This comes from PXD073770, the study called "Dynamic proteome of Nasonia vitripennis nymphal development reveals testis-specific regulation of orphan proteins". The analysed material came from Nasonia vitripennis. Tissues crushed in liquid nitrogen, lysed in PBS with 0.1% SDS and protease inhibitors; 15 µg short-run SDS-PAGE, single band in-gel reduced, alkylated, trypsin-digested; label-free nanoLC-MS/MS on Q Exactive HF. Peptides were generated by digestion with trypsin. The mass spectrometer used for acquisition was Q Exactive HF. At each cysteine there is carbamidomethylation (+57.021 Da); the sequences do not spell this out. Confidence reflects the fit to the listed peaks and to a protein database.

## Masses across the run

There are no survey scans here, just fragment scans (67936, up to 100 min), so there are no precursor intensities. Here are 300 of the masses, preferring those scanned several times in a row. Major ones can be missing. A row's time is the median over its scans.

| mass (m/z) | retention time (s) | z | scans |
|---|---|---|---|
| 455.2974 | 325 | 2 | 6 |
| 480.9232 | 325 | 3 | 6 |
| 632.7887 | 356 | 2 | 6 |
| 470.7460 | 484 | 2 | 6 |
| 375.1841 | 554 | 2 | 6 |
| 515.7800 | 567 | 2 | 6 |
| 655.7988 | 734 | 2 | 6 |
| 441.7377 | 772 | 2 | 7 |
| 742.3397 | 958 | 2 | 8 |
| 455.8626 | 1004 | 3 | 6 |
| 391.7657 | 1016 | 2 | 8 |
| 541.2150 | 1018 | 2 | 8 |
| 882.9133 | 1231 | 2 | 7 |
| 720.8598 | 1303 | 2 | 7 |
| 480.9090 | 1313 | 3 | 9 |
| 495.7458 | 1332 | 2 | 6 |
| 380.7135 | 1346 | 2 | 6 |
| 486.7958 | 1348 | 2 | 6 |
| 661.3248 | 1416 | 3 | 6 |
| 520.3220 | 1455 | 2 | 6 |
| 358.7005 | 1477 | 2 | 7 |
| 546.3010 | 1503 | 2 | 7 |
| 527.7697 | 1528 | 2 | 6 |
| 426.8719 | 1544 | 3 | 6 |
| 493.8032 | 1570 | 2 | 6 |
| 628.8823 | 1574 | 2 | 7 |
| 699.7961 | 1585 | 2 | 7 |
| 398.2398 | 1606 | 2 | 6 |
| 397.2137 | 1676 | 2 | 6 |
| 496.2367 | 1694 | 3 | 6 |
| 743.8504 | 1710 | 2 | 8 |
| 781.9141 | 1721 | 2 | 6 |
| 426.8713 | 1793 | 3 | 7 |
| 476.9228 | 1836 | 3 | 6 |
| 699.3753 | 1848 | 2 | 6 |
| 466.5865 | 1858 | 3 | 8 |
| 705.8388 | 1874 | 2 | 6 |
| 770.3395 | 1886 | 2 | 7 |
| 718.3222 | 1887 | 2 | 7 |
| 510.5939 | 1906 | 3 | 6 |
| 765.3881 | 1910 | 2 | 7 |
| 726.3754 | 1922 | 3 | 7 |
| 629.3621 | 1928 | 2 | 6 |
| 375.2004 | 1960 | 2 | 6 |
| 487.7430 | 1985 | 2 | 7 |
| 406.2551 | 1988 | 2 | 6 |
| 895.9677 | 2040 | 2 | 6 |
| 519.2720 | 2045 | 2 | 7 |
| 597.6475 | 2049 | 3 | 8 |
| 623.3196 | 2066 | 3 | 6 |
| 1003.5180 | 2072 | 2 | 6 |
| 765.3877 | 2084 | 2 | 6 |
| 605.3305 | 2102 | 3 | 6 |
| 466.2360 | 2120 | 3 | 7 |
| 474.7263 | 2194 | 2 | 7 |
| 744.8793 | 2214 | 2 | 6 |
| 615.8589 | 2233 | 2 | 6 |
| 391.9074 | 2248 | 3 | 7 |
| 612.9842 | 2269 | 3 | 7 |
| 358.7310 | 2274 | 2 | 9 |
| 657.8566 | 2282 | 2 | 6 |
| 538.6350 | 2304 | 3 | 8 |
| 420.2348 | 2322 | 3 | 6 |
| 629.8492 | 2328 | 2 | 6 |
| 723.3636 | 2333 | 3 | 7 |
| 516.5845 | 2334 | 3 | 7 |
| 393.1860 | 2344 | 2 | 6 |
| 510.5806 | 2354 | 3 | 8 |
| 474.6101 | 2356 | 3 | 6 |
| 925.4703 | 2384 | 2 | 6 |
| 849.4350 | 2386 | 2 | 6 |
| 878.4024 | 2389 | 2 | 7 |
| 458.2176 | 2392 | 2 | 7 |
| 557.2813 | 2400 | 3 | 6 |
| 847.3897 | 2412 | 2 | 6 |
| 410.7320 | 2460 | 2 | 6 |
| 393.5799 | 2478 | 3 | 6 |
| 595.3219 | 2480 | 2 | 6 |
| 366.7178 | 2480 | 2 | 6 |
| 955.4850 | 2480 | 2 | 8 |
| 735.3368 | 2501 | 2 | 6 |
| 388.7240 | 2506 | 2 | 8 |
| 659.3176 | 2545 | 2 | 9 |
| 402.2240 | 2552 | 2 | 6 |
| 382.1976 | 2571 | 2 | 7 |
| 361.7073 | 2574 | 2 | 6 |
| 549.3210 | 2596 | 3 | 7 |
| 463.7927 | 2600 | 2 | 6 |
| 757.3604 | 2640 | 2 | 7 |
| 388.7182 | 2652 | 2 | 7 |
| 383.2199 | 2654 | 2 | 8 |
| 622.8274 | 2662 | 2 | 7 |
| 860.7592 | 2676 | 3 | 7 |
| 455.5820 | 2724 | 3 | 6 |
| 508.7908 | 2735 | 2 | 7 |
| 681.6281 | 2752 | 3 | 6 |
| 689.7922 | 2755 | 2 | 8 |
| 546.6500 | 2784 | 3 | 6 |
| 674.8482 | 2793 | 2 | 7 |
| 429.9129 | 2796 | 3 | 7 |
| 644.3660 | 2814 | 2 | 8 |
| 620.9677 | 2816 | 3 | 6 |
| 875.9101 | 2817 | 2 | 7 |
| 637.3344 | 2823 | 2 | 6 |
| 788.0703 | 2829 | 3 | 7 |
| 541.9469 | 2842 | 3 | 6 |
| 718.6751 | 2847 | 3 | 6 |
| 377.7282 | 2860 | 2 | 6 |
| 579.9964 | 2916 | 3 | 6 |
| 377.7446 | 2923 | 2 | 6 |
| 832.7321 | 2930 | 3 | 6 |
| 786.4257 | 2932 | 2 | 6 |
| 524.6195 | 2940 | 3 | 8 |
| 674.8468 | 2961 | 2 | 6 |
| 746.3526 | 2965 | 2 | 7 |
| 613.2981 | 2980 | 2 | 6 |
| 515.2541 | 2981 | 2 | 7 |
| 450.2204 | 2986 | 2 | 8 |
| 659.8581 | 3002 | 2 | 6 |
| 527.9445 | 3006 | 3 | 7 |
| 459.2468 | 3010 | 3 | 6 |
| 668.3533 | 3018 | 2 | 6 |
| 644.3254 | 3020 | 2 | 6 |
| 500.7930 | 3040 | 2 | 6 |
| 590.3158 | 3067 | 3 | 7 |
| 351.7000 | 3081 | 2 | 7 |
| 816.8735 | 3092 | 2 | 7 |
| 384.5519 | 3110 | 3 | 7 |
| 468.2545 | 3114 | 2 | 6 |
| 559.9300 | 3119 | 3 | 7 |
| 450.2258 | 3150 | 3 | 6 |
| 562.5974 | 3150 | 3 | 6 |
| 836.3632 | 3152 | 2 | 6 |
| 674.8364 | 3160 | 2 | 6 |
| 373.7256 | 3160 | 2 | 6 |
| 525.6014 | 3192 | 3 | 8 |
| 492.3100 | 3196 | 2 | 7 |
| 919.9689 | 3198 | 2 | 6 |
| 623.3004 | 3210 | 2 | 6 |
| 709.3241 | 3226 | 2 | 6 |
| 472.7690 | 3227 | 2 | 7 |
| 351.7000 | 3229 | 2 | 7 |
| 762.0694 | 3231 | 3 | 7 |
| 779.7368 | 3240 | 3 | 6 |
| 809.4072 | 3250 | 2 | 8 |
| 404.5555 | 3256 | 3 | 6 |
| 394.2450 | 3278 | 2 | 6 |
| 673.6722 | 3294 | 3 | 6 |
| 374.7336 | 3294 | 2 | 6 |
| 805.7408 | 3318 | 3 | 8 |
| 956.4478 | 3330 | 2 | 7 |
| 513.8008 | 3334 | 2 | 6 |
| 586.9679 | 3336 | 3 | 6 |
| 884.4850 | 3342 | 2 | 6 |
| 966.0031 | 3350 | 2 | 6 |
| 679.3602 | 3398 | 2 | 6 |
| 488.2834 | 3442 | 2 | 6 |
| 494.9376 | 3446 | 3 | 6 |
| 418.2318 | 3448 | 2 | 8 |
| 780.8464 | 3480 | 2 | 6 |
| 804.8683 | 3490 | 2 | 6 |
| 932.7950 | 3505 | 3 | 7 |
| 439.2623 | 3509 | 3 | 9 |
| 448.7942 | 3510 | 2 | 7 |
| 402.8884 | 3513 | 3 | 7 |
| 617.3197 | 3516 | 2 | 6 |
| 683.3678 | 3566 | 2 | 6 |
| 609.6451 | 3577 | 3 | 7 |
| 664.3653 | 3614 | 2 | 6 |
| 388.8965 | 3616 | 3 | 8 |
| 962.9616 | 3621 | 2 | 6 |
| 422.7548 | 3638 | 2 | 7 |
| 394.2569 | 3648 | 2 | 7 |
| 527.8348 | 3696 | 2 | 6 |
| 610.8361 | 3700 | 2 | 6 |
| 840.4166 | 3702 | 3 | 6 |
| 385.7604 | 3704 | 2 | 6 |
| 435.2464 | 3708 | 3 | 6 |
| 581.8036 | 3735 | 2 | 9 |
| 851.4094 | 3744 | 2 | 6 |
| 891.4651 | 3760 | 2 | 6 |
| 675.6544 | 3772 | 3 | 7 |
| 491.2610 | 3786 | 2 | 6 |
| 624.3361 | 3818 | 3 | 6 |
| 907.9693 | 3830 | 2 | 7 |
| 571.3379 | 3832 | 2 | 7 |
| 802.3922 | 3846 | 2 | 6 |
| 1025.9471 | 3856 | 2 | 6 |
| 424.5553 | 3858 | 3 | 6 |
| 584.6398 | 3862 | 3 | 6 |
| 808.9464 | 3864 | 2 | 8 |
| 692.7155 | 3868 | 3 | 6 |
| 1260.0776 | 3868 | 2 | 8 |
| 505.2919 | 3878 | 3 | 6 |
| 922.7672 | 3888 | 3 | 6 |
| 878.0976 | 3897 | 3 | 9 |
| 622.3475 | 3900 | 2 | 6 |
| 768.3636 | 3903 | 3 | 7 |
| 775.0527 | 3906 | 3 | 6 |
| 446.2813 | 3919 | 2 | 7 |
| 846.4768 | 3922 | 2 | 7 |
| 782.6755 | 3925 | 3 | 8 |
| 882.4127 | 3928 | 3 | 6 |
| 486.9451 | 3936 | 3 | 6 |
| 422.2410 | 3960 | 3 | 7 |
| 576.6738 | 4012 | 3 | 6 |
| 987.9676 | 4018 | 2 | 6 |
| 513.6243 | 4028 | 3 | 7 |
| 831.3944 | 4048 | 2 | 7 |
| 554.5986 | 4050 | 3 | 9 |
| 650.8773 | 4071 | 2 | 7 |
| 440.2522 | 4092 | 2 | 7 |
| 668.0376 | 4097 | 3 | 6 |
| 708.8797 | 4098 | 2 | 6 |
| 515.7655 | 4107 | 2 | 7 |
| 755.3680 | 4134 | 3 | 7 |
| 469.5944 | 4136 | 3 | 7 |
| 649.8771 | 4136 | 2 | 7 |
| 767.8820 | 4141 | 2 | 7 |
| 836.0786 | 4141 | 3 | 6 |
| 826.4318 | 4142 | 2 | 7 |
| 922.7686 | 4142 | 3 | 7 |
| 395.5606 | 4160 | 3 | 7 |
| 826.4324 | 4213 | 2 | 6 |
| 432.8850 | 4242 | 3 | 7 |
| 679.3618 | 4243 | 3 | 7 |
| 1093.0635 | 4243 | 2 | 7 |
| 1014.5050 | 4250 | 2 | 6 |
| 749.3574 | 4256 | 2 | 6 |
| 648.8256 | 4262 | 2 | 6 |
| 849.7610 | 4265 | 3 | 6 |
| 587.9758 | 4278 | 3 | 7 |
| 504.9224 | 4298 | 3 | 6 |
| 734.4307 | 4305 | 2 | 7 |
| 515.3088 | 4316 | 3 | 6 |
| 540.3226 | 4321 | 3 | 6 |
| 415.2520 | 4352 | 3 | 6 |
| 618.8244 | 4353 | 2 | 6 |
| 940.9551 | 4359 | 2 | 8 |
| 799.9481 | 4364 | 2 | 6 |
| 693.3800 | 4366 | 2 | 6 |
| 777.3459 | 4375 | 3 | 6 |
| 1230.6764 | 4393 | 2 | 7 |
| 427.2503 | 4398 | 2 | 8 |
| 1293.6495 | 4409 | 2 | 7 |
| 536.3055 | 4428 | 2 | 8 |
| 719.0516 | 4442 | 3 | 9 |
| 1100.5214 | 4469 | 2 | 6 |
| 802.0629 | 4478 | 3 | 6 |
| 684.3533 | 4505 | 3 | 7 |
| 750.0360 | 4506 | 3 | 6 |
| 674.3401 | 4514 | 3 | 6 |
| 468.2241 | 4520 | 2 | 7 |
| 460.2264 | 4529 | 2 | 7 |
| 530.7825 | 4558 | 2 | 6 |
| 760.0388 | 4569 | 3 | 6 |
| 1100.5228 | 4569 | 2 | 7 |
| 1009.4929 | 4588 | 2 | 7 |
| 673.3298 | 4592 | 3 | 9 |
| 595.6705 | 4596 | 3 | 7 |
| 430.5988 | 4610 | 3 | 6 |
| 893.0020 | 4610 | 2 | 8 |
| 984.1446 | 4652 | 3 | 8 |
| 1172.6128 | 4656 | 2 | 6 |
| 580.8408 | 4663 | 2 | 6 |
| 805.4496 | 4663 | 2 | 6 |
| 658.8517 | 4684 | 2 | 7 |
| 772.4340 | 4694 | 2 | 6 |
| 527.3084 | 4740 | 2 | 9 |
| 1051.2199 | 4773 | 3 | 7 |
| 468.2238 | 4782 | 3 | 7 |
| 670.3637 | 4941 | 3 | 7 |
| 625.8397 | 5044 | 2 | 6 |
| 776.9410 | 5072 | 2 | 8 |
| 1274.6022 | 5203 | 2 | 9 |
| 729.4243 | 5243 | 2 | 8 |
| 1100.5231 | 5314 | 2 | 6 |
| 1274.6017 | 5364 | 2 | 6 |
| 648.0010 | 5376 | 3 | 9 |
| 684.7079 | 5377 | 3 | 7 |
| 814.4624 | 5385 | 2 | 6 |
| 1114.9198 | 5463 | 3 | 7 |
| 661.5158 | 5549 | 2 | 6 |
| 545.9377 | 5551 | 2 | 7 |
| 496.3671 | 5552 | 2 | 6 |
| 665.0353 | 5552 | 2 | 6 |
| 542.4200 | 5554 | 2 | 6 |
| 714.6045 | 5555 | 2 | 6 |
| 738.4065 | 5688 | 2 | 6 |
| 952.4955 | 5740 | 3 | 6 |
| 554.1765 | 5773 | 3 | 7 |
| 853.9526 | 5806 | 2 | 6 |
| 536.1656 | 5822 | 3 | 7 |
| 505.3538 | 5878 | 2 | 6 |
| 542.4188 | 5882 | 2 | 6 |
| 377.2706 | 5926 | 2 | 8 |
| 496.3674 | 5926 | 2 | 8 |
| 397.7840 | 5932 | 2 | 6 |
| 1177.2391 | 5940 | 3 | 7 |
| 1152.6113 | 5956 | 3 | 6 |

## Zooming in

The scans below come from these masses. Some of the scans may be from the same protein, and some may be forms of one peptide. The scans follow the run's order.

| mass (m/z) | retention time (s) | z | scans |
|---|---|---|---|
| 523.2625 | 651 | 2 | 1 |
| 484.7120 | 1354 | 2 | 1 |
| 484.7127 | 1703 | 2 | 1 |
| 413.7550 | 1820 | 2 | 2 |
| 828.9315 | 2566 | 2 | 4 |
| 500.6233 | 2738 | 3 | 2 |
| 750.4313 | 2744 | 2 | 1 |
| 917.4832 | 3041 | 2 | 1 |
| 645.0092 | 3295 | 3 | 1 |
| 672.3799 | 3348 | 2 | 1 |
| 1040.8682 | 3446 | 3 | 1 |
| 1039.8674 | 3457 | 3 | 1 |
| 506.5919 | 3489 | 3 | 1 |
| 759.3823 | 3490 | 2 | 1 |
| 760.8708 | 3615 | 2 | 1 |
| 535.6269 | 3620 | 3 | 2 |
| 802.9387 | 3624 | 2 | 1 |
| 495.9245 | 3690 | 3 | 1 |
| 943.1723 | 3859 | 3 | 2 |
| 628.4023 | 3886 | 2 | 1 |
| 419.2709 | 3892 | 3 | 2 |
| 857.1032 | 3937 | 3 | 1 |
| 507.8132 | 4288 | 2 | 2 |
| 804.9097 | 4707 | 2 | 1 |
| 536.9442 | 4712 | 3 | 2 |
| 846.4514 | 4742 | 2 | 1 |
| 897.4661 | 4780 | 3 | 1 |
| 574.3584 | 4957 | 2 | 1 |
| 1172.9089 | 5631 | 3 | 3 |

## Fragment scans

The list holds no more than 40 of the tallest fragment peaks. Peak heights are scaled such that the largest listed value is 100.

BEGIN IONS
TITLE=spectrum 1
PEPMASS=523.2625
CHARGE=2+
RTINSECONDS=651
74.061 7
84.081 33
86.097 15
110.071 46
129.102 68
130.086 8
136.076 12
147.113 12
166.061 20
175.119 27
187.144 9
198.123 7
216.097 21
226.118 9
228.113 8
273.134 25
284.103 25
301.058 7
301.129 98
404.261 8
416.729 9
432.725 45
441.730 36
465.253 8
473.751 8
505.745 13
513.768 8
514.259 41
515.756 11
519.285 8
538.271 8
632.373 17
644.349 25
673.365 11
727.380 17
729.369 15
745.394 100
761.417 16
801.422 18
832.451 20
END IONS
Best candidate: YHTQNNLR
Reliability: confident
Source protein: Pentatricopeptide repeat-containing protein 2, mitochondrial (100121091, A0A7M7LJG7)
Peaks accounted for: 175.119: y1, 644.349: y5, 745.394: y6, 441.730: y7^2, 301.129: b2, 727.380: y6-18, 432.725: y7-18^2, 273.134: a2, 514.259: parent-18^2, 74.061: Imm-T, 86.097: Imm-L/I, 110.071: Imm-H, 136.076: Imm-Y

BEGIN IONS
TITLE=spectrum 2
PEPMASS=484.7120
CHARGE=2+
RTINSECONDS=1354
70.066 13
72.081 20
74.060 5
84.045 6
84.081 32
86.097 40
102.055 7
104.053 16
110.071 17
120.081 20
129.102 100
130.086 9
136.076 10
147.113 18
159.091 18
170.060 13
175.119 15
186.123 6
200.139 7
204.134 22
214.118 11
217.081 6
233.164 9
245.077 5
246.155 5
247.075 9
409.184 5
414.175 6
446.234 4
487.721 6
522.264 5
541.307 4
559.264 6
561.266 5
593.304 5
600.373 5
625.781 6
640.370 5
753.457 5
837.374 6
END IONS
Best candidate: MDEALSM(+15.99)R
Reliability: confident
Source protein: Acetyltransferase component of pyruvate dehydrogenase complex (100122952, A0A7M7QK68)
Peaks accounted for: 175.119: y1, 409.184: y3, 522.264: y4, 593.304: y5, 837.374: y7, 247.075: b2, 84.045: Imm-E-18, 86.097: Imm-L/I, 102.055: Imm-E, 104.053: Imm-M

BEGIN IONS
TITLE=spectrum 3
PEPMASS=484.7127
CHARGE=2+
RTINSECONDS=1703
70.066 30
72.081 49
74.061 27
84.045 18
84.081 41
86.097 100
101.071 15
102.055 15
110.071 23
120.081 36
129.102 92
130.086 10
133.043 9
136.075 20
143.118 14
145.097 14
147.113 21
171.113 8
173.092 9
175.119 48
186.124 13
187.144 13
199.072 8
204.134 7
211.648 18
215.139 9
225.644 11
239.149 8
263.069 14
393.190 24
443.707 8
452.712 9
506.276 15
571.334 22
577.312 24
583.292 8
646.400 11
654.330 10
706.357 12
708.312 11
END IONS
Best candidate: M(+15.99)DEALSMR
Reliability: confident
Source protein: Acetyltransferase component of pyruvate dehydrogenase complex (100122952, A0A7M7QK68)
Peaks accounted for: 175.119: y1, 393.190: y3, 506.276: y4, 577.312: y5, 706.357: y6, 263.069: b2, 199.072: b2-64, 452.712: parent-64^2, 84.045: Imm-E-18, 86.097: Imm-L/I, 102.055: Imm-E

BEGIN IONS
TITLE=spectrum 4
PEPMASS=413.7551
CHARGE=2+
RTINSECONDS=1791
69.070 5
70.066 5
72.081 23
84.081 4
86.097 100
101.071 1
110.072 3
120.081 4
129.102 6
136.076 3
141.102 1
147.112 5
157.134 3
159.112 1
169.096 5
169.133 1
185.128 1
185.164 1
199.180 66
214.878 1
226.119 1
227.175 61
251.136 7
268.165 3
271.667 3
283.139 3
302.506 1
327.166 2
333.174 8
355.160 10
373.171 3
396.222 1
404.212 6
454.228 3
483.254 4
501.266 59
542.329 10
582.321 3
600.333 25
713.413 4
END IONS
Best candidate: ILVPAGEK
Reliability: confident
Source protein: Acetyltransferase component of pyruvate dehydrogenase complex (100122952, A0A7M7QK68)
Peaks accounted for: 147.112: y1, 333.174: y3, 404.212: y4, 501.266: y5, 251.136: y5^2, 600.333: y6, 713.413: y7, 227.175: b2, 129.102: y1-18, 483.254: y5-18, 582.321: y6-18, 199.180: a2, 141.102: int(PA-28), 169.096: int(PA), 226.119: int(PAG), 268.165: int(VPA), 355.160: int(PAGE), 70.066: Imm-P, 72.081: Imm-V, 84.081: Imm-K-17, 86.097: Imm-L/I

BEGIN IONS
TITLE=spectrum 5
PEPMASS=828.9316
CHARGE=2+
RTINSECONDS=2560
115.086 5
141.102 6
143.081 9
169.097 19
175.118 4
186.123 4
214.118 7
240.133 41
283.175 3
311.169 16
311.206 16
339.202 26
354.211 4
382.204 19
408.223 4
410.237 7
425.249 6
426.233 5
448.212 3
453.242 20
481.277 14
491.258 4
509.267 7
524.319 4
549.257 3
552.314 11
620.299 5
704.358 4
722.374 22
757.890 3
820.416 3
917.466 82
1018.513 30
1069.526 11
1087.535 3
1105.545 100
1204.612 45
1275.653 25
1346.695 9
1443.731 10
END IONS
Best candidate: AAAPAAVSTPSLATSGER
Reliability: confident
Source protein: Acetyltransferase component of pyruvate dehydrogenase complex (100122952, A0A7M7QK68)
Peaks accounted for: 175.118: y1, 448.212: y4, 549.257: y5, 620.299: y6, 820.416: y8, 917.466: y9, 1018.513: y10, 1105.545: y11, 1204.612: y12, 1275.653: y13, 1346.695: y14, 1443.731: y15, 722.374: y15^2, 757.890: y16^2, 143.081: b2, 214.118: b3, 311.169: b4, 382.204: b5, 453.242: b6, 552.314: b7, 1087.535: y11-18, 115.086: a2, 186.123: a3, 283.175: a4, 354.211: a5, 425.249: a6, 524.319: a7, 141.102: int(AP-28), 169.097: int(AP), 240.133: int(AAP), 339.202: int(PAAV), 426.233: int(PAAVS)

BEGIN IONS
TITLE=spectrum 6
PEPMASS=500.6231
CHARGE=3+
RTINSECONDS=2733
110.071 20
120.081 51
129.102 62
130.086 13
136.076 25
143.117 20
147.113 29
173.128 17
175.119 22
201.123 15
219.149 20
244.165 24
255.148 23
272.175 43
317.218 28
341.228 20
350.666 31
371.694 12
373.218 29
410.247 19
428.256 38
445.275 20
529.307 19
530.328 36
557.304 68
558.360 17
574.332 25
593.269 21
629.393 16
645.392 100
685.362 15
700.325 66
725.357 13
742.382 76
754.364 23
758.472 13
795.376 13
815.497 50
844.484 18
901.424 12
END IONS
Best candidate: RLASEQGLSLQGLK
Reliability: confident
Source protein: Acetyltransferase component of pyruvate dehydrogenase complex (100122952, A0A7M7QK68)
Peaks accounted for: 147.113: y1, 317.218: y3, 445.275: y4, 558.360: y5, 645.392: y6, 758.472: y7, 815.497: y8, 341.228: b3, 428.256: b4, 557.304: b5, 685.362: b6, 742.382: b7, 371.694: b7^2, 129.102: y1-18, 130.086: y1-17, 410.247: b4-18, 725.357: b7-17, 529.307: a5, 173.128: int(LS-28), 201.123: int(LS)

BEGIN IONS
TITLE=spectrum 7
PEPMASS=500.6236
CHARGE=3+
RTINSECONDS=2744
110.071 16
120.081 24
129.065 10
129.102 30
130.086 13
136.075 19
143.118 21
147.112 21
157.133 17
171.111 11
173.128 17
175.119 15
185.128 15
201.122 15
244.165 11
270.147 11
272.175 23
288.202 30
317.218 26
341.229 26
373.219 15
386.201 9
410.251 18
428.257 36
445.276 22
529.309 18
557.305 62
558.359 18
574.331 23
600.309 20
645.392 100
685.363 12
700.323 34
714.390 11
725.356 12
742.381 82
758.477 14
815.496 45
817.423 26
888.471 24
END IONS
The same precursor as scan 6 and at about the same time. The peaks in common include that scan's b7, y1, y3, y4, y5, y6, y7 and y8.
Best candidate: RLASEQGLSLQGLK
Reliability: confident
Source protein: Acetyltransferase component of pyruvate dehydrogenase complex (100122952, A0A7M7QK68)
Peaks accounted for: 147.112: y1, 317.218: y3, 445.276: y4, 558.359: y5, 645.392: y6, 758.477: y7, 815.496: y8, 341.229: b3, 428.257: b4, 557.305: b5, 685.363: b6, 742.381: b7, 129.102: y1-18, 130.086: y1-17, 410.251: b4-18, 270.147: b5-18^2, 725.356: b7-17, 529.309: a5, 714.390: a7, 143.118: int(GL-28), 157.133: int(LA-28), 171.111: int(GL), 173.128: int(LS-28), 185.128: int(LA), 201.122: int(LS), 386.201: int(QGLS)

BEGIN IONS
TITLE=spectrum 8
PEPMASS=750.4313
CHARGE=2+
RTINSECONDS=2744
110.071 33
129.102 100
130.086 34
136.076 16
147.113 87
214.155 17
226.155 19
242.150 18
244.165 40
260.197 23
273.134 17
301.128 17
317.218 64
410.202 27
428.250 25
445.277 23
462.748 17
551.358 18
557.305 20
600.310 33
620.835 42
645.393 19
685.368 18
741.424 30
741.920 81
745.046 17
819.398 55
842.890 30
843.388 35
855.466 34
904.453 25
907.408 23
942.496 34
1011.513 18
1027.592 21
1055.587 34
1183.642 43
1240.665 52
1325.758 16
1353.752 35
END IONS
Same neutral mass as scan 6, in a different charge state and at about the same time. The peaks in common include that scan's b5, b6, y1, y3, y4 and y6.
Best candidate: RLASEQGLSLQGLK
Reliability: confident
Source protein: Acetyltransferase component of pyruvate dehydrogenase complex (100122952, A0A7M7QK68)
Peaks accounted for: 147.113: y1, 260.197: y2, 317.218: y3, 445.277: y4, 645.393: y6, 557.305: b5, 685.368: b6, 855.466: b8, 942.496: b9, 1055.587: b10, 1183.642: b11, 1240.665: b12, 620.835: b12^2, 1353.752: b13, 129.102: y1-18, 130.086: y1-17, 428.250: y4-17, 462.748: b9-18^2, 1027.592: a10, 1325.758: a13, 741.424: parent-18^2, 741.920: parent-17^2, 214.155: int(LQ-28), 242.150: int(LQ)

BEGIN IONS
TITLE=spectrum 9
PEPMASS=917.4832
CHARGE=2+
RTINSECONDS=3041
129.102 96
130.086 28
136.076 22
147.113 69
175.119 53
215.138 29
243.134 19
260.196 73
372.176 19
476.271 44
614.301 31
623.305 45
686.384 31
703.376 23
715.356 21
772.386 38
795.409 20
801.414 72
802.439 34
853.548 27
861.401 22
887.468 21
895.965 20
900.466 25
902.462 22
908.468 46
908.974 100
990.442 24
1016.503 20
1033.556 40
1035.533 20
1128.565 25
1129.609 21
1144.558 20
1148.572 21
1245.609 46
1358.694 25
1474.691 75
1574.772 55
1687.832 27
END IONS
Best candidate: RDLTTVDTNQTLSELK
Reliability: confident
Source protein: UBX domain-containing protein (100116516, A0A7M7G387)
Peaks accounted for: 147.113: y1, 260.196: y2, 476.271: y4, 1033.556: y9, 1148.572: y10, 686.384: b6, 801.414: b7, 902.462: b8, 1016.503: b9, 1144.558: b10, 1245.609: b11, 623.305: b11^2, 1358.694: b12, 1574.772: b14, 1687.832: b15, 129.102: y1-18, 130.086: y1-17, 614.301: b11-18^2, 908.468: parent-18^2, 908.974: parent-17^2, 215.138: int(LT), 243.134: int(EL)

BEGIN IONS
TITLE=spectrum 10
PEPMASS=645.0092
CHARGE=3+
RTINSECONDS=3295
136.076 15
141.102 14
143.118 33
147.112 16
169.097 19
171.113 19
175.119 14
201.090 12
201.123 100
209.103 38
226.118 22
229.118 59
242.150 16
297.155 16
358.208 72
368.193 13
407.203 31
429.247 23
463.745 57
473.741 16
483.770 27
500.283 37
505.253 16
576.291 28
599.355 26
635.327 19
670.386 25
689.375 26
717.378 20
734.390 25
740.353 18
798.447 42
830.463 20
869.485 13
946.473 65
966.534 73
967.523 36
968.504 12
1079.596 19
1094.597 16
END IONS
Best candidate: DLAGASPAGVGAPAGAAVAAPGGK
Reliability: confident
Source protein: Acetyltransferase component of pyruvate dehydrogenase complex (100122952, A0A7M7QK68)
Peaks accounted for: 147.112: y1, 358.208: y4, 429.247: y5, 500.283: y6, 599.355: y7, 670.386: y8, 798.447: y10, 869.485: y11, 966.534: y12, 483.770: y12^2, 1094.597: y14, 229.118: b2, 740.353: b9, 201.123: a2, 141.102: int(PA-28), 143.118: int(AV-28), 169.097: int(PA), 171.113: int(AV), 226.118: int(PAG), 242.150: int(LAG), 297.155: int(GAPA), 368.193: int(PAGAA)

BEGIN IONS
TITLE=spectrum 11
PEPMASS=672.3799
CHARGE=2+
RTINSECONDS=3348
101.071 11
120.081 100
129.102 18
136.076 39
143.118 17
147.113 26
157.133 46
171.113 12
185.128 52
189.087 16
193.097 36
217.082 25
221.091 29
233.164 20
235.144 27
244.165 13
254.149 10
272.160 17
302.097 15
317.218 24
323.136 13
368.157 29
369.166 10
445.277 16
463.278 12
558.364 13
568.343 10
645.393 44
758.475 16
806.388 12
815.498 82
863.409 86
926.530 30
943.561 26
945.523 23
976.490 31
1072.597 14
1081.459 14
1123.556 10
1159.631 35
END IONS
Relative to scan 6, the neutral mass is about 156.10 Da lighter. Recurring here: that scan's y1, y3, y4, y5, y6, y7 and y8. Shifted by that mass: that scan's b3 to 185.128 (b2 here), b4 to 272.160 (b3 here).
Best candidate: LASEQGLSLQGLK
Reliability: confident
Source protein: Acetyltransferase component of pyruvate dehydrogenase complex (100122952, A0A7M7QK68)
Peaks accounted for: 147.113: y1, 317.218: y3, 445.277: y4, 558.364: y5, 645.393: y6, 758.475: y7, 815.498: y8, 943.561: y9, 1072.597: y10, 1159.631: y11, 185.128: b2, 272.160: b3, 129.102: y1-18, 926.530: y9-17, 463.278: y9-18^2, 254.149: b3-18, 157.133: a2, 244.165: a3, 143.118: int(GL-28), 171.113: int(GL), 189.087: int(SE-28), 217.082: int(SE), 101.071: Imm-Q

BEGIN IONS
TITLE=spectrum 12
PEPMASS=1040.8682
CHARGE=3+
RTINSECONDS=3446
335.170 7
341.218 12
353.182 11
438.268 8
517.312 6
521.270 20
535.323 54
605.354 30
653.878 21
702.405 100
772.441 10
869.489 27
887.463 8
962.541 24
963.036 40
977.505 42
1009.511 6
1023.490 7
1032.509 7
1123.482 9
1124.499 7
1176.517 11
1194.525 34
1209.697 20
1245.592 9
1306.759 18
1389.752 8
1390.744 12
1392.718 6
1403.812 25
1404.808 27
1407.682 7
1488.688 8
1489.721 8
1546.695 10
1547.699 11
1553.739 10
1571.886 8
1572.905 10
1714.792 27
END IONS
Best candidate: DYKDDGSTVAAAPPSAPAPPPPAAPAAVPPPPK selected as M+3
Reliability: fairly confident
Source protein: Acetyltransferase component of pyruvate dehydrogenase complex (100122952, A0A7M7QK68)
Peaks accounted for: 341.218: y3, 438.268: y4, 535.323: y5, 1209.697: y13, 605.354: y13^2, 1306.759: y14, 653.878: y14^2, 1403.812: y15, 702.405: y15^2, 1571.886: y17, 962.541: y21^2, 1123.482: b11, 1194.525: b12, 1546.695: b16, 1714.792: b18, 1176.517: b12-18, 353.182: int(APPS), 521.270: int(PPSAPA), 963.036: y21^2 iso1, 1404.808: y15 iso1, 1547.699: b16 iso1

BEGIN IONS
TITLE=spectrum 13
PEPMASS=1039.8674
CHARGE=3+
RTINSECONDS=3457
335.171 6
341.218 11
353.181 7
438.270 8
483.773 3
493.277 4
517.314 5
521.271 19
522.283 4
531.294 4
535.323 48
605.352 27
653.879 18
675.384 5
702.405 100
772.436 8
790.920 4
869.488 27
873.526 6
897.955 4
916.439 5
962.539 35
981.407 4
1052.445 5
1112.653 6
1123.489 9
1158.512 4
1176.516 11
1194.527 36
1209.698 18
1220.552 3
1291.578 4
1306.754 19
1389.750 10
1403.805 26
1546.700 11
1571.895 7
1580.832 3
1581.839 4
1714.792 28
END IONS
Best candidate: DYKDDGSTVAAAPPSAPAPPPPAAPAAVPPPPK
Reliability: fairly confident
Source protein: Acetyltransferase component of pyruvate dehydrogenase complex (100122952, A0A7M7QK68)
Peaks accounted for: 341.218: y3, 438.270: y4, 535.323: y5, 873.526: y9, 1112.653: y12, 1209.698: y13, 605.352: y13^2, 1306.754: y14, 653.879: y14^2, 1403.805: y15, 702.405: y15^2, 1571.895: y17, 962.539: y21^2, 981.407: b9, 1052.445: b10, 1123.489: b11, 1194.527: b12, 1291.578: b13, 1546.700: b16, 1714.792: b18, 1176.516: b12-18, 353.181: int(APPS), 521.271: int(PPSAPA), 531.294: int(PPPPAA)

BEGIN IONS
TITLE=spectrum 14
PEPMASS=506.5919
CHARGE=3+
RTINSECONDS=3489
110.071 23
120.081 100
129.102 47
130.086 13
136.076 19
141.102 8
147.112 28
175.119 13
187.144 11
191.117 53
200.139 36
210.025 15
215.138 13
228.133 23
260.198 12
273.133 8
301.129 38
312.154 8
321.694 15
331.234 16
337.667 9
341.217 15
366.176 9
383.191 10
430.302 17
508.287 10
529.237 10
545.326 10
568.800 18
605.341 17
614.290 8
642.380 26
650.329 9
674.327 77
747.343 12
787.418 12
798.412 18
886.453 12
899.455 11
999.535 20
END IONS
Best candidate: AFYHLDEPDVALK
Reliability: confident
Source protein: Pentatricopeptide repeat-containing protein 2, mitochondrial (100121091, A0A7M7LJG7)
Peaks accounted for: 147.112: y1, 260.198: y2, 331.234: y3, 430.302: y4, 545.326: y5, 642.380: y6, 321.694: y6^2, 886.453: y8, 999.535: y9, 568.800: y10^2, 650.329: y11^2, 747.343: b6, 129.102: y1-18, 130.086: y1-17, 191.117: a2, 273.133: int(YH-28), 301.129: int(YH), 312.154: int(PDV), 366.176: int(HLD), 383.191: int(PDVA), 529.237: int(YHLD), 110.071: Imm-H, 120.081: Imm-F, 136.076: Imm-Y

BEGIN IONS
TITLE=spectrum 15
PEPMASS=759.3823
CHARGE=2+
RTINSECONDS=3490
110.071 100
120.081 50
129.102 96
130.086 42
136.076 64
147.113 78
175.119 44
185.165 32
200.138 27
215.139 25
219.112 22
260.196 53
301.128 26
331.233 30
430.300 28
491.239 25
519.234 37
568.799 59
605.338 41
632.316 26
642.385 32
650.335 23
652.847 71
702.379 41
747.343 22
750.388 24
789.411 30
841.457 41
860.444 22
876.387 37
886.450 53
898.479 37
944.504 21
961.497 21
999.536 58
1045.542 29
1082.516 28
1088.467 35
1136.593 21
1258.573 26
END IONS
The same neutral mass as scan 14, in a different charge state and at about the same time. The peaks in common include that scan's y2, y3, y4, y6, y8, y9, y10^2 and y11^2.
Best candidate: AFYHLDEPDVALK
Reliability: confident
Source protein: Pentatricopeptide repeat-containing protein 2, mitochondrial (100121091, A0A7M7LJG7)
Peaks accounted for: 147.113: y1, 260.196: y2, 331.233: y3, 430.300: y4, 642.385: y6, 886.450: y8, 999.536: y9, 1136.593: y10, 568.799: y10^2, 650.335: y11^2, 219.112: b2, 519.234: b4, 632.316: b5, 747.343: b6, 876.387: b7, 1088.467: b9, 1258.573: b11, 129.102: y1-18, 130.086: y1-17, 491.239: a4, 301.128: int(YH), 110.071: Imm-H, 120.081: Imm-F, 136.076: Imm-Y
Probably mixed in: VIYHPEEDVVMTASPDTTIR, 3+, precursor 758.37. Ions: 175.119: y1, 702.379: y6, 789.411: y7, 860.444: y8, 961.497: y9, 1082.516: b9

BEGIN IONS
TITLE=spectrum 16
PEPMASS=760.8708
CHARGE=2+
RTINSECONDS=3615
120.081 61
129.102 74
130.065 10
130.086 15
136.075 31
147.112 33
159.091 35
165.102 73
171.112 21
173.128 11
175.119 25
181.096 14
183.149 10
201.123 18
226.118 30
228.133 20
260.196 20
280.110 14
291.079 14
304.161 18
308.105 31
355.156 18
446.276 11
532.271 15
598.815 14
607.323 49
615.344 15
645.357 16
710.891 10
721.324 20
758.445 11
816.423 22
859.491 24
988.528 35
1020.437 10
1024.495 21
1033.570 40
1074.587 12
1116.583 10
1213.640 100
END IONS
Best candidate: FCPQETLIVEER
Reliability: confident
Source protein: UBX domain-containing protein (100116516, A0A7M7G387)
Peaks accounted for: 175.119: y1, 304.161: y2, 532.271: y4, 645.357: y5, 758.445: y6, 859.491: y7, 988.528: y8, 1116.583: y9, 1213.640: y10, 607.323: y10^2, 308.105: b2, 598.815: y10-17^2, 280.110: a2, 226.118: int(PQ), 120.081: Imm-F

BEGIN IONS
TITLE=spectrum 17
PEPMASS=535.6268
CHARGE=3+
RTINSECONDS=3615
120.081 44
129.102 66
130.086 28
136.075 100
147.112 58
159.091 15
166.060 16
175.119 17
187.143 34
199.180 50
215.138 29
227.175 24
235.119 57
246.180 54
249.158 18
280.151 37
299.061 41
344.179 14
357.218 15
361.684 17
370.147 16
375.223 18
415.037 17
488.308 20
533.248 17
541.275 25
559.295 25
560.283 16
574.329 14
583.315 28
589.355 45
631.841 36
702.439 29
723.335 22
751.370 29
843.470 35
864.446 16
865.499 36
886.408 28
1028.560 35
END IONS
Best candidate: QTIPHYYLTIEVK
Reliability: confident
Source protein: Acetyltransferase component of pyruvate dehydrogenase complex (100122952, A0A7M7QK68)
Peaks accounted for: 147.112: y1, 246.180: y2, 375.223: y3, 488.308: y4, 589.355: y5, 702.439: y6, 865.499: y7, 1028.560: y8, 583.315: y9^2, 631.841: y10^2, 129.102: y1-18, 130.086: y1-17, 560.283: b5-17, 280.151: b5-18^2, 723.335: b6-17, 361.684: b6-18^2, 886.408: b7-17, 187.143: int(TI-28), 215.138: int(TI), 235.119: int(PH), 344.179: int(TIE), 136.075: Imm-Y

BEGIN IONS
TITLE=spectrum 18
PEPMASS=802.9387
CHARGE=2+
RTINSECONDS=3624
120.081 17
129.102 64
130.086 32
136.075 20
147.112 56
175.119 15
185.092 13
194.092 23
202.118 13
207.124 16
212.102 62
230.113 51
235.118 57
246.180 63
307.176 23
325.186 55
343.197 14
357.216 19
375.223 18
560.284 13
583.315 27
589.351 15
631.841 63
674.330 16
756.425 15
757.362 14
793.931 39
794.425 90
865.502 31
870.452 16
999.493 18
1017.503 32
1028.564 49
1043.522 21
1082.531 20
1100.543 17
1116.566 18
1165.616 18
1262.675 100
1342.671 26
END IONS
Same neutral mass as scan 17, at another charge and at about the same time. Shared peaks include that scan's y1, y2, y3, y5, y7, y8, y9^2 and y10^2.
Best candidate: QTIPHYYLTIEVK
Reliability: confident
Source protein: Acetyltransferase component of pyruvate dehydrogenase complex (100122952, A0A7M7QK68)
Peaks accounted for: 147.112: y1, 246.180: y2, 375.223: y3, 589.351: y5, 865.502: y7, 1028.564: y8, 1165.616: y9, 583.315: y9^2, 1262.675: y10, 631.841: y10^2, 230.113: b2, 343.197: b3, 129.102: y1-18, 130.086: y1-17, 357.216: y3-18, 212.102: b2-18, 325.186: b3-18, 560.284: b5-17, 999.493: b8-17, 1100.543: b9-17, 1342.671: b11-17, 202.118: a2, 793.931: parent-18^2, 794.425: parent-17^2, 207.124: int(PH-28), 235.118: int(PH), 674.330: int(PHYYL), 136.075: Imm-Y

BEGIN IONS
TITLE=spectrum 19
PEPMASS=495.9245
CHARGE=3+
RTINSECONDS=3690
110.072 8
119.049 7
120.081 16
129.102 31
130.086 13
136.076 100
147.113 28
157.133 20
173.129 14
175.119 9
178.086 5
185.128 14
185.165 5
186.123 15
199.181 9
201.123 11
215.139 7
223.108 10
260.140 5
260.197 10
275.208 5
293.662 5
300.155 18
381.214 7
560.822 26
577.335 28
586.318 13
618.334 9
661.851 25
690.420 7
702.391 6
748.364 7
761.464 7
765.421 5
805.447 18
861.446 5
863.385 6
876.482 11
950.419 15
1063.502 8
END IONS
Best candidate: YSDVRDVYDIIK
Reliability: fairly confident
Source protein: Pentatricopeptide repeat-containing protein 2, mitochondrial (100121091, A0A7M7LJG7)
Peaks accounted for: 147.113: y1, 260.197: y2, 560.822: y9^2, 618.334: y10^2, 661.851: y11^2, 129.102: y1-18, 130.086: y1-17, 223.108: a2, 136.076: Imm-Y

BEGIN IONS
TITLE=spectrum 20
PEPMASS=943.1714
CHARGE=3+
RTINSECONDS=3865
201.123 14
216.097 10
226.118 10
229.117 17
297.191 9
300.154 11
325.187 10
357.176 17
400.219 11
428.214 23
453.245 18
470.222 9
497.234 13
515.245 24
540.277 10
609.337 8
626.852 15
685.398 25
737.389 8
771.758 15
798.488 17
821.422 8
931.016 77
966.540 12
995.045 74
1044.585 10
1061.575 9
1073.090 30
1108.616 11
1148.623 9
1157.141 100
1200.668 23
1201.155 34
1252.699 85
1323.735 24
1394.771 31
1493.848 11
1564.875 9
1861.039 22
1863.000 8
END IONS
Compared with scan 10, the neutral mass is about 894.49 Da heavier. Recurring here: scan 10's b2. Moved by the same mass: scan 10's y4 to 1252.699 (y12 here), y5 to 1323.735 (y13 here), y6 to 1394.771 (y14 here), y7 to 1493.848 (y15 here), y8 to 1564.875 (y16 here).
Best candidate: DLAGASPAGVGAPAGAAVAAPGGKDIPISNVR
Reliability: confident
Source protein: Acetyltransferase component of pyruvate dehydrogenase complex (100122952, A0A7M7QK68)
Peaks accounted for: 685.398: y6, 798.488: y7, 1252.699: y12, 626.852: y12^2, 1323.735: y13, 1394.771: y14, 1493.848: y15, 1564.875: y16, 1861.039: y20, 931.016: y20^2, 966.540: y21^2, 995.045: y22^2, 1044.585: y23^2, 1073.090: y24^2, 1108.616: y25^2, 1157.141: y26^2, 229.117: b2, 300.154: b3, 357.176: b4, 428.214: b5, 515.245: b6, 1148.623: y26-17^2, 497.234: b6-18, 821.422: b10-18, 201.123: a2, 400.219: a5, 216.097: int(GAS), 226.118: int(PAG), 325.187: int(PAGV), 453.245: int(PAGVGA)

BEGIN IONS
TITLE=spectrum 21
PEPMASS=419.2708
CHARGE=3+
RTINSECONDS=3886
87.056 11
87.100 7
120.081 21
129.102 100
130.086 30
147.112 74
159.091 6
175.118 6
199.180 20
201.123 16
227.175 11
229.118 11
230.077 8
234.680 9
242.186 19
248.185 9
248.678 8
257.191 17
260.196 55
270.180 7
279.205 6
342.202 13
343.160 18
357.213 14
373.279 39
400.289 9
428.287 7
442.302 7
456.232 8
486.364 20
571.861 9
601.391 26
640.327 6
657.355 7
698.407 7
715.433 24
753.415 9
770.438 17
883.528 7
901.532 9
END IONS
Best candidate: IKLSVNDLIIK
Reliability: confident
Source protein: Acetyltransferase component of pyruvate dehydrogenase complex (100122952, A0A7M7QK68)
Peaks accounted for: 147.112: y1, 260.196: y2, 373.279: y3, 486.364: y4, 601.391: y5, 715.433: y6, 901.532: y8, 571.861: y10^2, 242.186: b2, 442.302: b4, 770.438: b7, 883.528: b8, 129.102: y1-18, 130.086: y1-17, 698.407: y6-17, 753.415: b7-17, 199.180: int(LI-28), 201.123: int(LS), 227.175: int(LI), 229.118: int(DL), 230.077: int(ND), 342.202: int(DLI), 343.160: int(NDL), 428.287: int(KLSV), 87.056: Imm-N

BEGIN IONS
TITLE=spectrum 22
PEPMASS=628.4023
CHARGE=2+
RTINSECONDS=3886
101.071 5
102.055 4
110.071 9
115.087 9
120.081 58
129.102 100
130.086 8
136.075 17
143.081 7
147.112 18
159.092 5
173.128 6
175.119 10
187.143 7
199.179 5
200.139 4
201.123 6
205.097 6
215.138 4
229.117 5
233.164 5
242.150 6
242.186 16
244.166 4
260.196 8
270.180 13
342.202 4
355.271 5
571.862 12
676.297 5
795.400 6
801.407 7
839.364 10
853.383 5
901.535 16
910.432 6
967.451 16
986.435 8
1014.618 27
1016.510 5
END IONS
The same neutral mass as scan 21, in a different charge state and at about the same time. The peaks in common include that scan's b2, y1, y2, y8 and y10^2.
Best candidate: IKLSVNDLIIK
Reliability: confident
Source protein: Acetyltransferase component of pyruvate dehydrogenase complex (100122952, A0A7M7QK68)
Peaks accounted for: 147.112: y1, 260.196: y2, 901.535: y8, 1014.618: y9, 571.862: y10^2, 242.186: b2, 355.271: b3, 129.102: y1-18, 130.086: y1-17, 342.202: int(DLI)

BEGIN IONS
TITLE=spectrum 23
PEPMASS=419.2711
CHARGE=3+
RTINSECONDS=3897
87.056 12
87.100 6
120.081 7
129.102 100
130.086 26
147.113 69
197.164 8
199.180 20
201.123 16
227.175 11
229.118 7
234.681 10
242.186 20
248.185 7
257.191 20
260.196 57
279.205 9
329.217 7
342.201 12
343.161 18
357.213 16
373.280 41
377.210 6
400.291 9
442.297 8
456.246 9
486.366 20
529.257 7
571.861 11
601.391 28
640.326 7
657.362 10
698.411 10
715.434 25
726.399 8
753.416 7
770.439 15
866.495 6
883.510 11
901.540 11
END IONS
Same precursor as scan 21 and at about the same time. Shared peaks include that scan's y1, y2, y3, y4, y5, y6, y8 and y10^2.
Best candidate: IKLSVNDLIIK
Reliability: confident
Source protein: Acetyltransferase component of pyruvate dehydrogenase complex (100122952, A0A7M7QK68)
Peaks accounted for: 147.113: y1, 260.196: y2, 373.280: y3, 486.366: y4, 601.391: y5, 715.434: y6, 901.540: y8, 571.861: y10^2, 242.186: b2, 442.297: b4, 770.439: b7, 129.102: y1-18, 130.086: y1-17, 698.411: y6-17, 753.416: b7-17, 377.210: b7-17^2, 866.495: b8-17, 199.180: int(LI-28), 201.123: int(LS), 227.175: int(LI), 229.118: int(DL), 329.217: int(KLS), 342.201: int(DLI), 343.161: int(NDL), 456.246: int(NDLI), 87.056: Imm-N

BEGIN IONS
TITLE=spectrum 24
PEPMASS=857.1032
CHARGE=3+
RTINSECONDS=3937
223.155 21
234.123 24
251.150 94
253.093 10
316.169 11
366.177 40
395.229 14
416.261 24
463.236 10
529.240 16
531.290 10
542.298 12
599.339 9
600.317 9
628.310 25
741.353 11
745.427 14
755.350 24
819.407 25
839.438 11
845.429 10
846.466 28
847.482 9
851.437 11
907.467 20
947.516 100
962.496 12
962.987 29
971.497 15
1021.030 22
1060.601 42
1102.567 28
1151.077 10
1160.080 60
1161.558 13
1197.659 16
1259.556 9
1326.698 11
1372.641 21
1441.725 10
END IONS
Best candidate: LHDYVQTGTLDEHITTTIDQIR
Reliability: confident
Source protein: Pentatricopeptide repeat-containing protein 2, mitochondrial (100121091, A0A7M7LJG7)
Peaks accounted for: 416.261: y3, 531.290: y4, 745.427: y6, 846.466: y7, 947.516: y8, 1060.601: y9, 1197.659: y10, 599.339: y10^2, 1326.698: y11, 1441.725: y12, 907.467: y16^2, 971.497: y17^2, 1021.030: y18^2, 1102.567: y19^2, 1160.080: y20^2, 819.407: y21^3, 251.150: b2, 366.177: b3, 529.240: b4, 628.310: b5, 1372.641: b12, 755.350: b13^2, 962.496: y17-18^2, 962.987: y17-17^2, 1151.077: y20-18^2, 223.155: a2, 600.317: a5, 253.093: int(HD)

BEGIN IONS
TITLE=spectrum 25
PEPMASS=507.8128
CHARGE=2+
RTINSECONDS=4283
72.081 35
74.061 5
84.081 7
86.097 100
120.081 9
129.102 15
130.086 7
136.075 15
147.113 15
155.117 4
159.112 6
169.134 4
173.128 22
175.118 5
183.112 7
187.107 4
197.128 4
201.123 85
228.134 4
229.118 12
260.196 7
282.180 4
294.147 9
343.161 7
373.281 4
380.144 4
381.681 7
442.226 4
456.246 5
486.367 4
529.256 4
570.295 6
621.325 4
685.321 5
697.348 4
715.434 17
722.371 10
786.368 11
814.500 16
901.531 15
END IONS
Compared with scan 22, this peptide measures about 241.18 Da lighter. Shared peaks include scan 22's y1, y2 and y8.
Best candidate: LSVNDLIIK
Reliability: confident
Source protein: Acetyltransferase component of pyruvate dehydrogenase complex (100122952, A0A7M7QK68)
Peaks accounted for: 147.113: y1, 260.196: y2, 373.281: y3, 486.367: y4, 715.434: y6, 814.500: y7, 901.531: y8, 201.123: b2, 529.256: b5, 129.102: y1-18, 130.086: y1-17, 183.112: b2-18, 282.180: b3-18, 173.128: a2, 159.112: int(SV-28), 187.107: int(SV), 229.118: int(DL), 343.161: int(NDL), 442.226: int(VNDL), 456.246: int(NDLI), 72.081: Imm-V, 84.081: Imm-K-17, 86.097: Imm-L/I

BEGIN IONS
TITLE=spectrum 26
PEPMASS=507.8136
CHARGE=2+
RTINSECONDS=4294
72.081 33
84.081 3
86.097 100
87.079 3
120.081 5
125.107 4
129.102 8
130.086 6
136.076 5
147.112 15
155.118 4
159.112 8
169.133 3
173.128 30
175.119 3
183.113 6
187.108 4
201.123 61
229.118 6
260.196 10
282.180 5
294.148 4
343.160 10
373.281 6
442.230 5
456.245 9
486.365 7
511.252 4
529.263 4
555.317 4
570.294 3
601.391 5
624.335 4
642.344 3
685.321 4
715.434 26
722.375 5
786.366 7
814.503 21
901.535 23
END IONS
The same precursor as scan 25 and at about the same time. Recurring here: scan 25's b5, y1, y2, y3, y4, y6, y7 and y8.
Best candidate: LSVNDLIIK
Reliability: confident
Source protein: Acetyltransferase component of pyruvate dehydrogenase complex (100122952, A0A7M7QK68)
Peaks accounted for: 147.112: y1, 260.196: y2, 373.281: y3, 486.365: y4, 601.391: y5, 715.434: y6, 814.503: y7, 901.535: y8, 201.123: b2, 529.263: b5, 642.344: b6, 129.102: y1-18, 130.086: y1-17, 183.113: b2-18, 282.180: b3-18, 511.252: b5-18, 624.335: b6-18, 173.128: a2, 159.112: int(SV-28), 187.108: int(SV), 229.118: int(DL), 343.160: int(NDL), 442.230: int(VNDL), 456.245: int(NDLI), 72.081: Imm-V, 84.081: Imm-K-17, 86.097: Imm-L/I

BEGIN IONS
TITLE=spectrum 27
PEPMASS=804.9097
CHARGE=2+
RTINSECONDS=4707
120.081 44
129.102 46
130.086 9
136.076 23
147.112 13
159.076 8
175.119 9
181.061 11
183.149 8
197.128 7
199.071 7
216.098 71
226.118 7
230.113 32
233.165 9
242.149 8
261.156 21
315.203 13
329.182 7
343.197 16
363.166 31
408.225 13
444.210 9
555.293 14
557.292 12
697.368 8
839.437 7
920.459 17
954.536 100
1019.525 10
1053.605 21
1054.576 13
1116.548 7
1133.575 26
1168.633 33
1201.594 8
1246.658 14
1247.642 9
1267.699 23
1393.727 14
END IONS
Best candidate: SQFLNVDHLFFNK
Reliability: confident
Source protein: Pentatricopeptide repeat-containing protein 2, mitochondrial (100121091, A0A7M7LJG7)
Peaks accounted for: 147.112: y1, 261.156: y2, 408.225: y3, 555.293: y4, 920.459: y7, 1019.525: y8, 1133.575: y9, 1246.658: y10, 1393.727: y11, 697.368: y11^2, 216.098: b2, 363.166: b3, 1201.594: b10, 129.102: y1-18, 130.086: y1-17, 1116.548: y9-17, 199.071: b2-17, 120.081: Imm-F
Probably mixed in: TGAIVDVPVGNELLGR, 2+, precursor 805.45. Ions: 159.076: b2, 175.119: y1, 230.113: b3, 343.197: b4, 557.292: b6, 954.536: y9, 1053.605: y10, 1168.633: y11, 1267.699: y12

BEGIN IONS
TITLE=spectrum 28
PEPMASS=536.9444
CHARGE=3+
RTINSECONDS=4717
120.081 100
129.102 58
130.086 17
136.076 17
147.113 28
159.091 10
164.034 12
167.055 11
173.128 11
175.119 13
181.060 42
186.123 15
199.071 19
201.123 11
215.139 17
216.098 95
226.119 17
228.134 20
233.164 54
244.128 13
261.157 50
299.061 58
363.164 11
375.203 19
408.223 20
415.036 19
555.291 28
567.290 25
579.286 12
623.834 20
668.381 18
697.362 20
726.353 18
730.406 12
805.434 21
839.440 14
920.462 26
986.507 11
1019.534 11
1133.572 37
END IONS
The same neutral mass as scan 27, at another charge and at about the same time. The peaks in common include scan 27's y1, y2, y3, y4, y7, y8, y9 and y11^2.
Best candidate: SQFLNVDHLFFNK
Reliability: confident
Source protein: Pentatricopeptide repeat-containing protein 2, mitochondrial (100121091, A0A7M7LJG7)
Peaks accounted for: 147.113: y1, 261.157: y2, 408.223: y3, 555.291: y4, 668.381: y5, 805.434: y6, 920.462: y7, 1019.534: y8, 1133.572: y9, 567.290: y9^2, 623.834: y10^2, 697.362: y11^2, 216.098: b2, 363.164: b3, 129.102: y1-18, 130.086: y1-17, 244.128: y2-17, 199.071: b2-17, 228.134: int(LN), 375.203: int(FLN), 120.081: Imm-F

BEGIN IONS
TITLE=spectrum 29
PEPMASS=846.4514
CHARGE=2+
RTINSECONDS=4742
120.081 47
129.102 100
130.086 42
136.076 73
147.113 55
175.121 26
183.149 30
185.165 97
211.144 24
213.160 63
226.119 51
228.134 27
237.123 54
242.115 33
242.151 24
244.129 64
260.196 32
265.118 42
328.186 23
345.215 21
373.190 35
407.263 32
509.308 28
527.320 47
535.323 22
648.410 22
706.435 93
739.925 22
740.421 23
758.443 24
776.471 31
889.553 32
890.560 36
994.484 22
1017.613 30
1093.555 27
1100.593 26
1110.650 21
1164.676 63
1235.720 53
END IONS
Best candidate: LVCIIVADEGSVAAFK
Reliability: fairly confident
Source protein: Acetyltransferase component of pyruvate dehydrogenase complex (100122952, A0A7M7QK68)
Peaks accounted for: 147.113: y1, 535.323: y5, 994.484: y10, 1093.555: y11, 213.160: b2, 373.190: b3, 129.102: y1-18, 130.086: y1-17, 185.165: a2, 226.119: int(GSV-18), 242.151: int(VAA), 244.129: int(GSV), 120.081: Imm-F

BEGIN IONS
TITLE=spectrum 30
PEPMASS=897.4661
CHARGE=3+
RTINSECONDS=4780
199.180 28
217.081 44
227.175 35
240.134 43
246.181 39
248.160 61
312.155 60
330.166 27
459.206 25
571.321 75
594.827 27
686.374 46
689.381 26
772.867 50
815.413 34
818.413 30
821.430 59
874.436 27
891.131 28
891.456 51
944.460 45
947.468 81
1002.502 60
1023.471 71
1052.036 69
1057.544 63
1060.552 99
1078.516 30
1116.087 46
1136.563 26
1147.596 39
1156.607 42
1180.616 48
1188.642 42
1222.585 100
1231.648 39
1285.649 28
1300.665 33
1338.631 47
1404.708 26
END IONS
Best candidate: DTIEKVEELVESEKLEENSELVK selected as M+1
Reliability: confident
Source protein: Pentatricopeptide repeat-containing protein 2, mitochondrial (100121091, A0A7M7LJG7)
Peaks accounted for: 246.181: y2, 689.381: y6, 947.468: y8, 1060.552: y9, 1188.642: y10, 594.827: y10^2, 1404.708: y12, 1002.502: y17^2, 1052.036: y18^2, 1116.087: y19^2, 1180.616: y20^2, 217.081: b2, 330.166: b3, 459.206: b4, 686.374: b6, 815.413: b7, 944.460: b8, 1057.544: b9, 1156.607: b10, 1285.649: b11, 1222.585: b21^2, 1300.665: y11-17, 312.155: b3-18, 891.131: parent-18^3, 891.456: parent-17^3

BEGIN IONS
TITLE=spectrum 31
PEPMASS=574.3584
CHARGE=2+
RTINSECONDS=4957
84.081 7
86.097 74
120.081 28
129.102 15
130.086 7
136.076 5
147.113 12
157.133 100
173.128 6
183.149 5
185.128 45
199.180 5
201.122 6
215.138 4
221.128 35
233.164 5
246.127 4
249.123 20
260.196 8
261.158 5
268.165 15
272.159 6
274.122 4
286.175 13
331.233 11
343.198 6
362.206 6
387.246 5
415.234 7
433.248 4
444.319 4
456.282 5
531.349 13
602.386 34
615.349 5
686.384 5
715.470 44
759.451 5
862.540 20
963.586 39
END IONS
Best candidate: AITFLASLALK
Reliability: confident
Source protein: Pentatricopeptide repeat-containing protein 2, mitochondrial (100121091, A0A7M7LJG7)
Peaks accounted for: 147.113: y1, 260.196: y2, 331.233: y3, 444.319: y4, 531.349: y5, 602.386: y6, 715.470: y7, 862.540: y8, 963.586: y9, 185.128: b2, 286.175: b3, 433.248: b4, 129.102: y1-18, 130.086: y1-17, 268.165: b3-18, 415.234: b4-18, 686.384: b7-18, 157.133: a2, 173.128: int(SL-28), 201.122: int(SL), 215.138: int(IT), 221.128: int(TF-28), 233.164: int(FL-28), 249.123: int(TF), 261.158: int(FL), 272.159: int(LAS), 343.198: int(ASLA), 362.206: int(ITF), 84.081: Imm-K-17, 86.097: Imm-L/I, 120.081: Imm-F

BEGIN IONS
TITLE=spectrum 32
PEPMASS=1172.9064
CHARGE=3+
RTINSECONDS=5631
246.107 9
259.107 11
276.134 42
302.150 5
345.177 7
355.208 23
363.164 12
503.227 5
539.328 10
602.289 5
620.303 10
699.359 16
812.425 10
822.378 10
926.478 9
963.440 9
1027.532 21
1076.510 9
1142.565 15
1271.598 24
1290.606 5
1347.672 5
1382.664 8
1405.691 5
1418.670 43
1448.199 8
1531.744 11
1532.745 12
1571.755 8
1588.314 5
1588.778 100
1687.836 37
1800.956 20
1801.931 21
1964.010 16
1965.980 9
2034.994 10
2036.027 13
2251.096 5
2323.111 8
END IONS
Best candidate: unknown
A peptide near this m/z would explain some peaks: FQSSAVMALQEASEAYLVGLFEDTNLCAIHAK, 3+, precursor 1171.91. Ions: 276.134: b2, 355.208: y3, 363.164: b3, 539.328: y5, 620.303: b6, 699.359: y6, 822.378: b8, 1027.532: y9, 1142.565: y10, 1271.598: y11, 1418.670: y12, 1588.778: y14, 1687.836: y15, 2251.096: y20

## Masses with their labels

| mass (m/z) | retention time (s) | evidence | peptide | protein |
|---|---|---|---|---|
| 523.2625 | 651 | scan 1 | YHTQNNLR | Pentatricopeptide repeat-containing protein 2, mitochondrial (A0A7M7LJG7) |
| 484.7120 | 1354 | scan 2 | MDEALSM(+15.99)R | Acetyltransferase component of pyruvate dehydrogenase complex (A0A7M7QK68) |
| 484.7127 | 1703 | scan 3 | M(+15.99)DEALSMR | Acetyltransferase component of pyruvate dehydrogenase complex (A0A7M7QK68) |
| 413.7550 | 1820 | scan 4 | ILVPAGEK | Acetyltransferase component of pyruvate dehydrogenase complex (A0A7M7QK68) |
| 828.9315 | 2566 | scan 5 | AAAPAAVSTPSLATSGER | Acetyltransferase component of pyruvate dehydrogenase complex (A0A7M7QK68) |
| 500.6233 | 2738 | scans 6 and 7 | RLASEQGLSLQGLK | Acetyltransferase component of pyruvate dehydrogenase complex (A0A7M7QK68) |
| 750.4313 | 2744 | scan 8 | RLASEQGLSLQGLK | Acetyltransferase component of pyruvate dehydrogenase complex (A0A7M7QK68) |
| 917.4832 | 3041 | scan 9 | RDLTTVDTNQTLSELK | UBX domain-containing protein (A0A7M7G387) |
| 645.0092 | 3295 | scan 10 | DLAGASPAGVGAPAGAAVAAPGGK | Acetyltransferase component of pyruvate dehydrogenase complex (A0A7M7QK68) |
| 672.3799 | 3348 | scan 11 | LASEQGLSLQGLK | Acetyltransferase component of pyruvate dehydrogenase complex (A0A7M7QK68) |
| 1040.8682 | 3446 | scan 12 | DYKDDGSTVAAAPPSAPAPPPPAAPAAVPPPPK selected as M+3 | Acetyltransferase component of pyruvate dehydrogenase complex (A0A7M7QK68) |
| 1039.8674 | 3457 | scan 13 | DYKDDGSTVAAAPPSAPAPPPPAAPAAVPPPPK | Acetyltransferase component of pyruvate dehydrogenase complex (A0A7M7QK68) |
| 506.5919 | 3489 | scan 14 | AFYHLDEPDVALK | Pentatricopeptide repeat-containing protein 2, mitochondrial (A0A7M7LJG7) |
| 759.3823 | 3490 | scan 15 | AFYHLDEPDVALK | Pentatricopeptide repeat-containing protein 2, mitochondrial (A0A7M7LJG7) |
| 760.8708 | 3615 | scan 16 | FCPQETLIVEER | UBX domain-containing protein (A0A7M7G387) |
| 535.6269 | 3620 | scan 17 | QTIPHYYLTIEVK | Acetyltransferase component of pyruvate dehydrogenase complex (A0A7M7QK68) |
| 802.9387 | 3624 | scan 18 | QTIPHYYLTIEVK | Acetyltransferase component of pyruvate dehydrogenase complex (A0A7M7QK68) |
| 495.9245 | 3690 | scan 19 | YSDVRDVYDIIK | Pentatricopeptide repeat-containing protein 2, mitochondrial (A0A7M7LJG7) |
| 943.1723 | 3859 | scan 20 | DLAGASPAGVGAPAGAAVAAPGGKDIPISNVR | Acetyltransferase component of pyruvate dehydrogenase complex (A0A7M7QK68) |
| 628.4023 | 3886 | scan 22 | IKLSVNDLIIK | Acetyltransferase component of pyruvate dehydrogenase complex (A0A7M7QK68) |
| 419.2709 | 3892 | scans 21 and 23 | IKLSVNDLIIK | Acetyltransferase component of pyruvate dehydrogenase complex (A0A7M7QK68) |
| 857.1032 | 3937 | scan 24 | LHDYVQTGTLDEHITTTIDQIR | Pentatricopeptide repeat-containing protein 2, mitochondrial (A0A7M7LJG7) |
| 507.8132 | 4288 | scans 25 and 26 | LSVNDLIIK | Acetyltransferase component of pyruvate dehydrogenase complex (A0A7M7QK68) |
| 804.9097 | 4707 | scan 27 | SQFLNVDHLFFNK | Pentatricopeptide repeat-containing protein 2, mitochondrial (A0A7M7LJG7) |
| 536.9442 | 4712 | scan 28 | SQFLNVDHLFFNK | Pentatricopeptide repeat-containing protein 2, mitochondrial (A0A7M7LJG7) |
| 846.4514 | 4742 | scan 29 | LVCIIVADEGSVAAFK | Acetyltransferase component of pyruvate dehydrogenase complex (A0A7M7QK68) |
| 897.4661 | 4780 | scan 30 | DTIEKVEELVESEKLEENSELVK selected as M+1 | Pentatricopeptide repeat-containing protein 2, mitochondrial (A0A7M7LJG7) |
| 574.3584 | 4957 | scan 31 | AITFLASLALK | Pentatricopeptide repeat-containing protein 2, mitochondrial (A0A7M7LJG7) |
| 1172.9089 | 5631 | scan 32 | no label | - |

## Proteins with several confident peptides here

- Scans 1, 14, 15, 19, 24, 27, 28, 30 and 31: 7 peptides of Pentatricopeptide repeat-containing protein 2, mitochondrial (100121091, A0A7M7LJG7). These scans cover residues 52-64, 106-113, 126-138, 168-179, 230-240, 302-324 and 331-352 of its 398 residues.
- Scans 2, 3, 4, 5, 6, 7, 8, 10, 11, 12, 13, 17, 18, 20, 21, 22, 23, 25, 26 and 29: 12 peptides of Acetyltransferase component of pyruvate dehydrogenase complex (100122952, A0A7M7QK68). These scans cover residues 125-132, 139-205, 214-227, 239-270, 282-302 and 314-324 of its 489 residues.
- Scans 9 and 16: 2 peptides of UBX domain-containing protein (100116516, A0A7M7G387). These scans cover residues 643-670 of its 670 residues.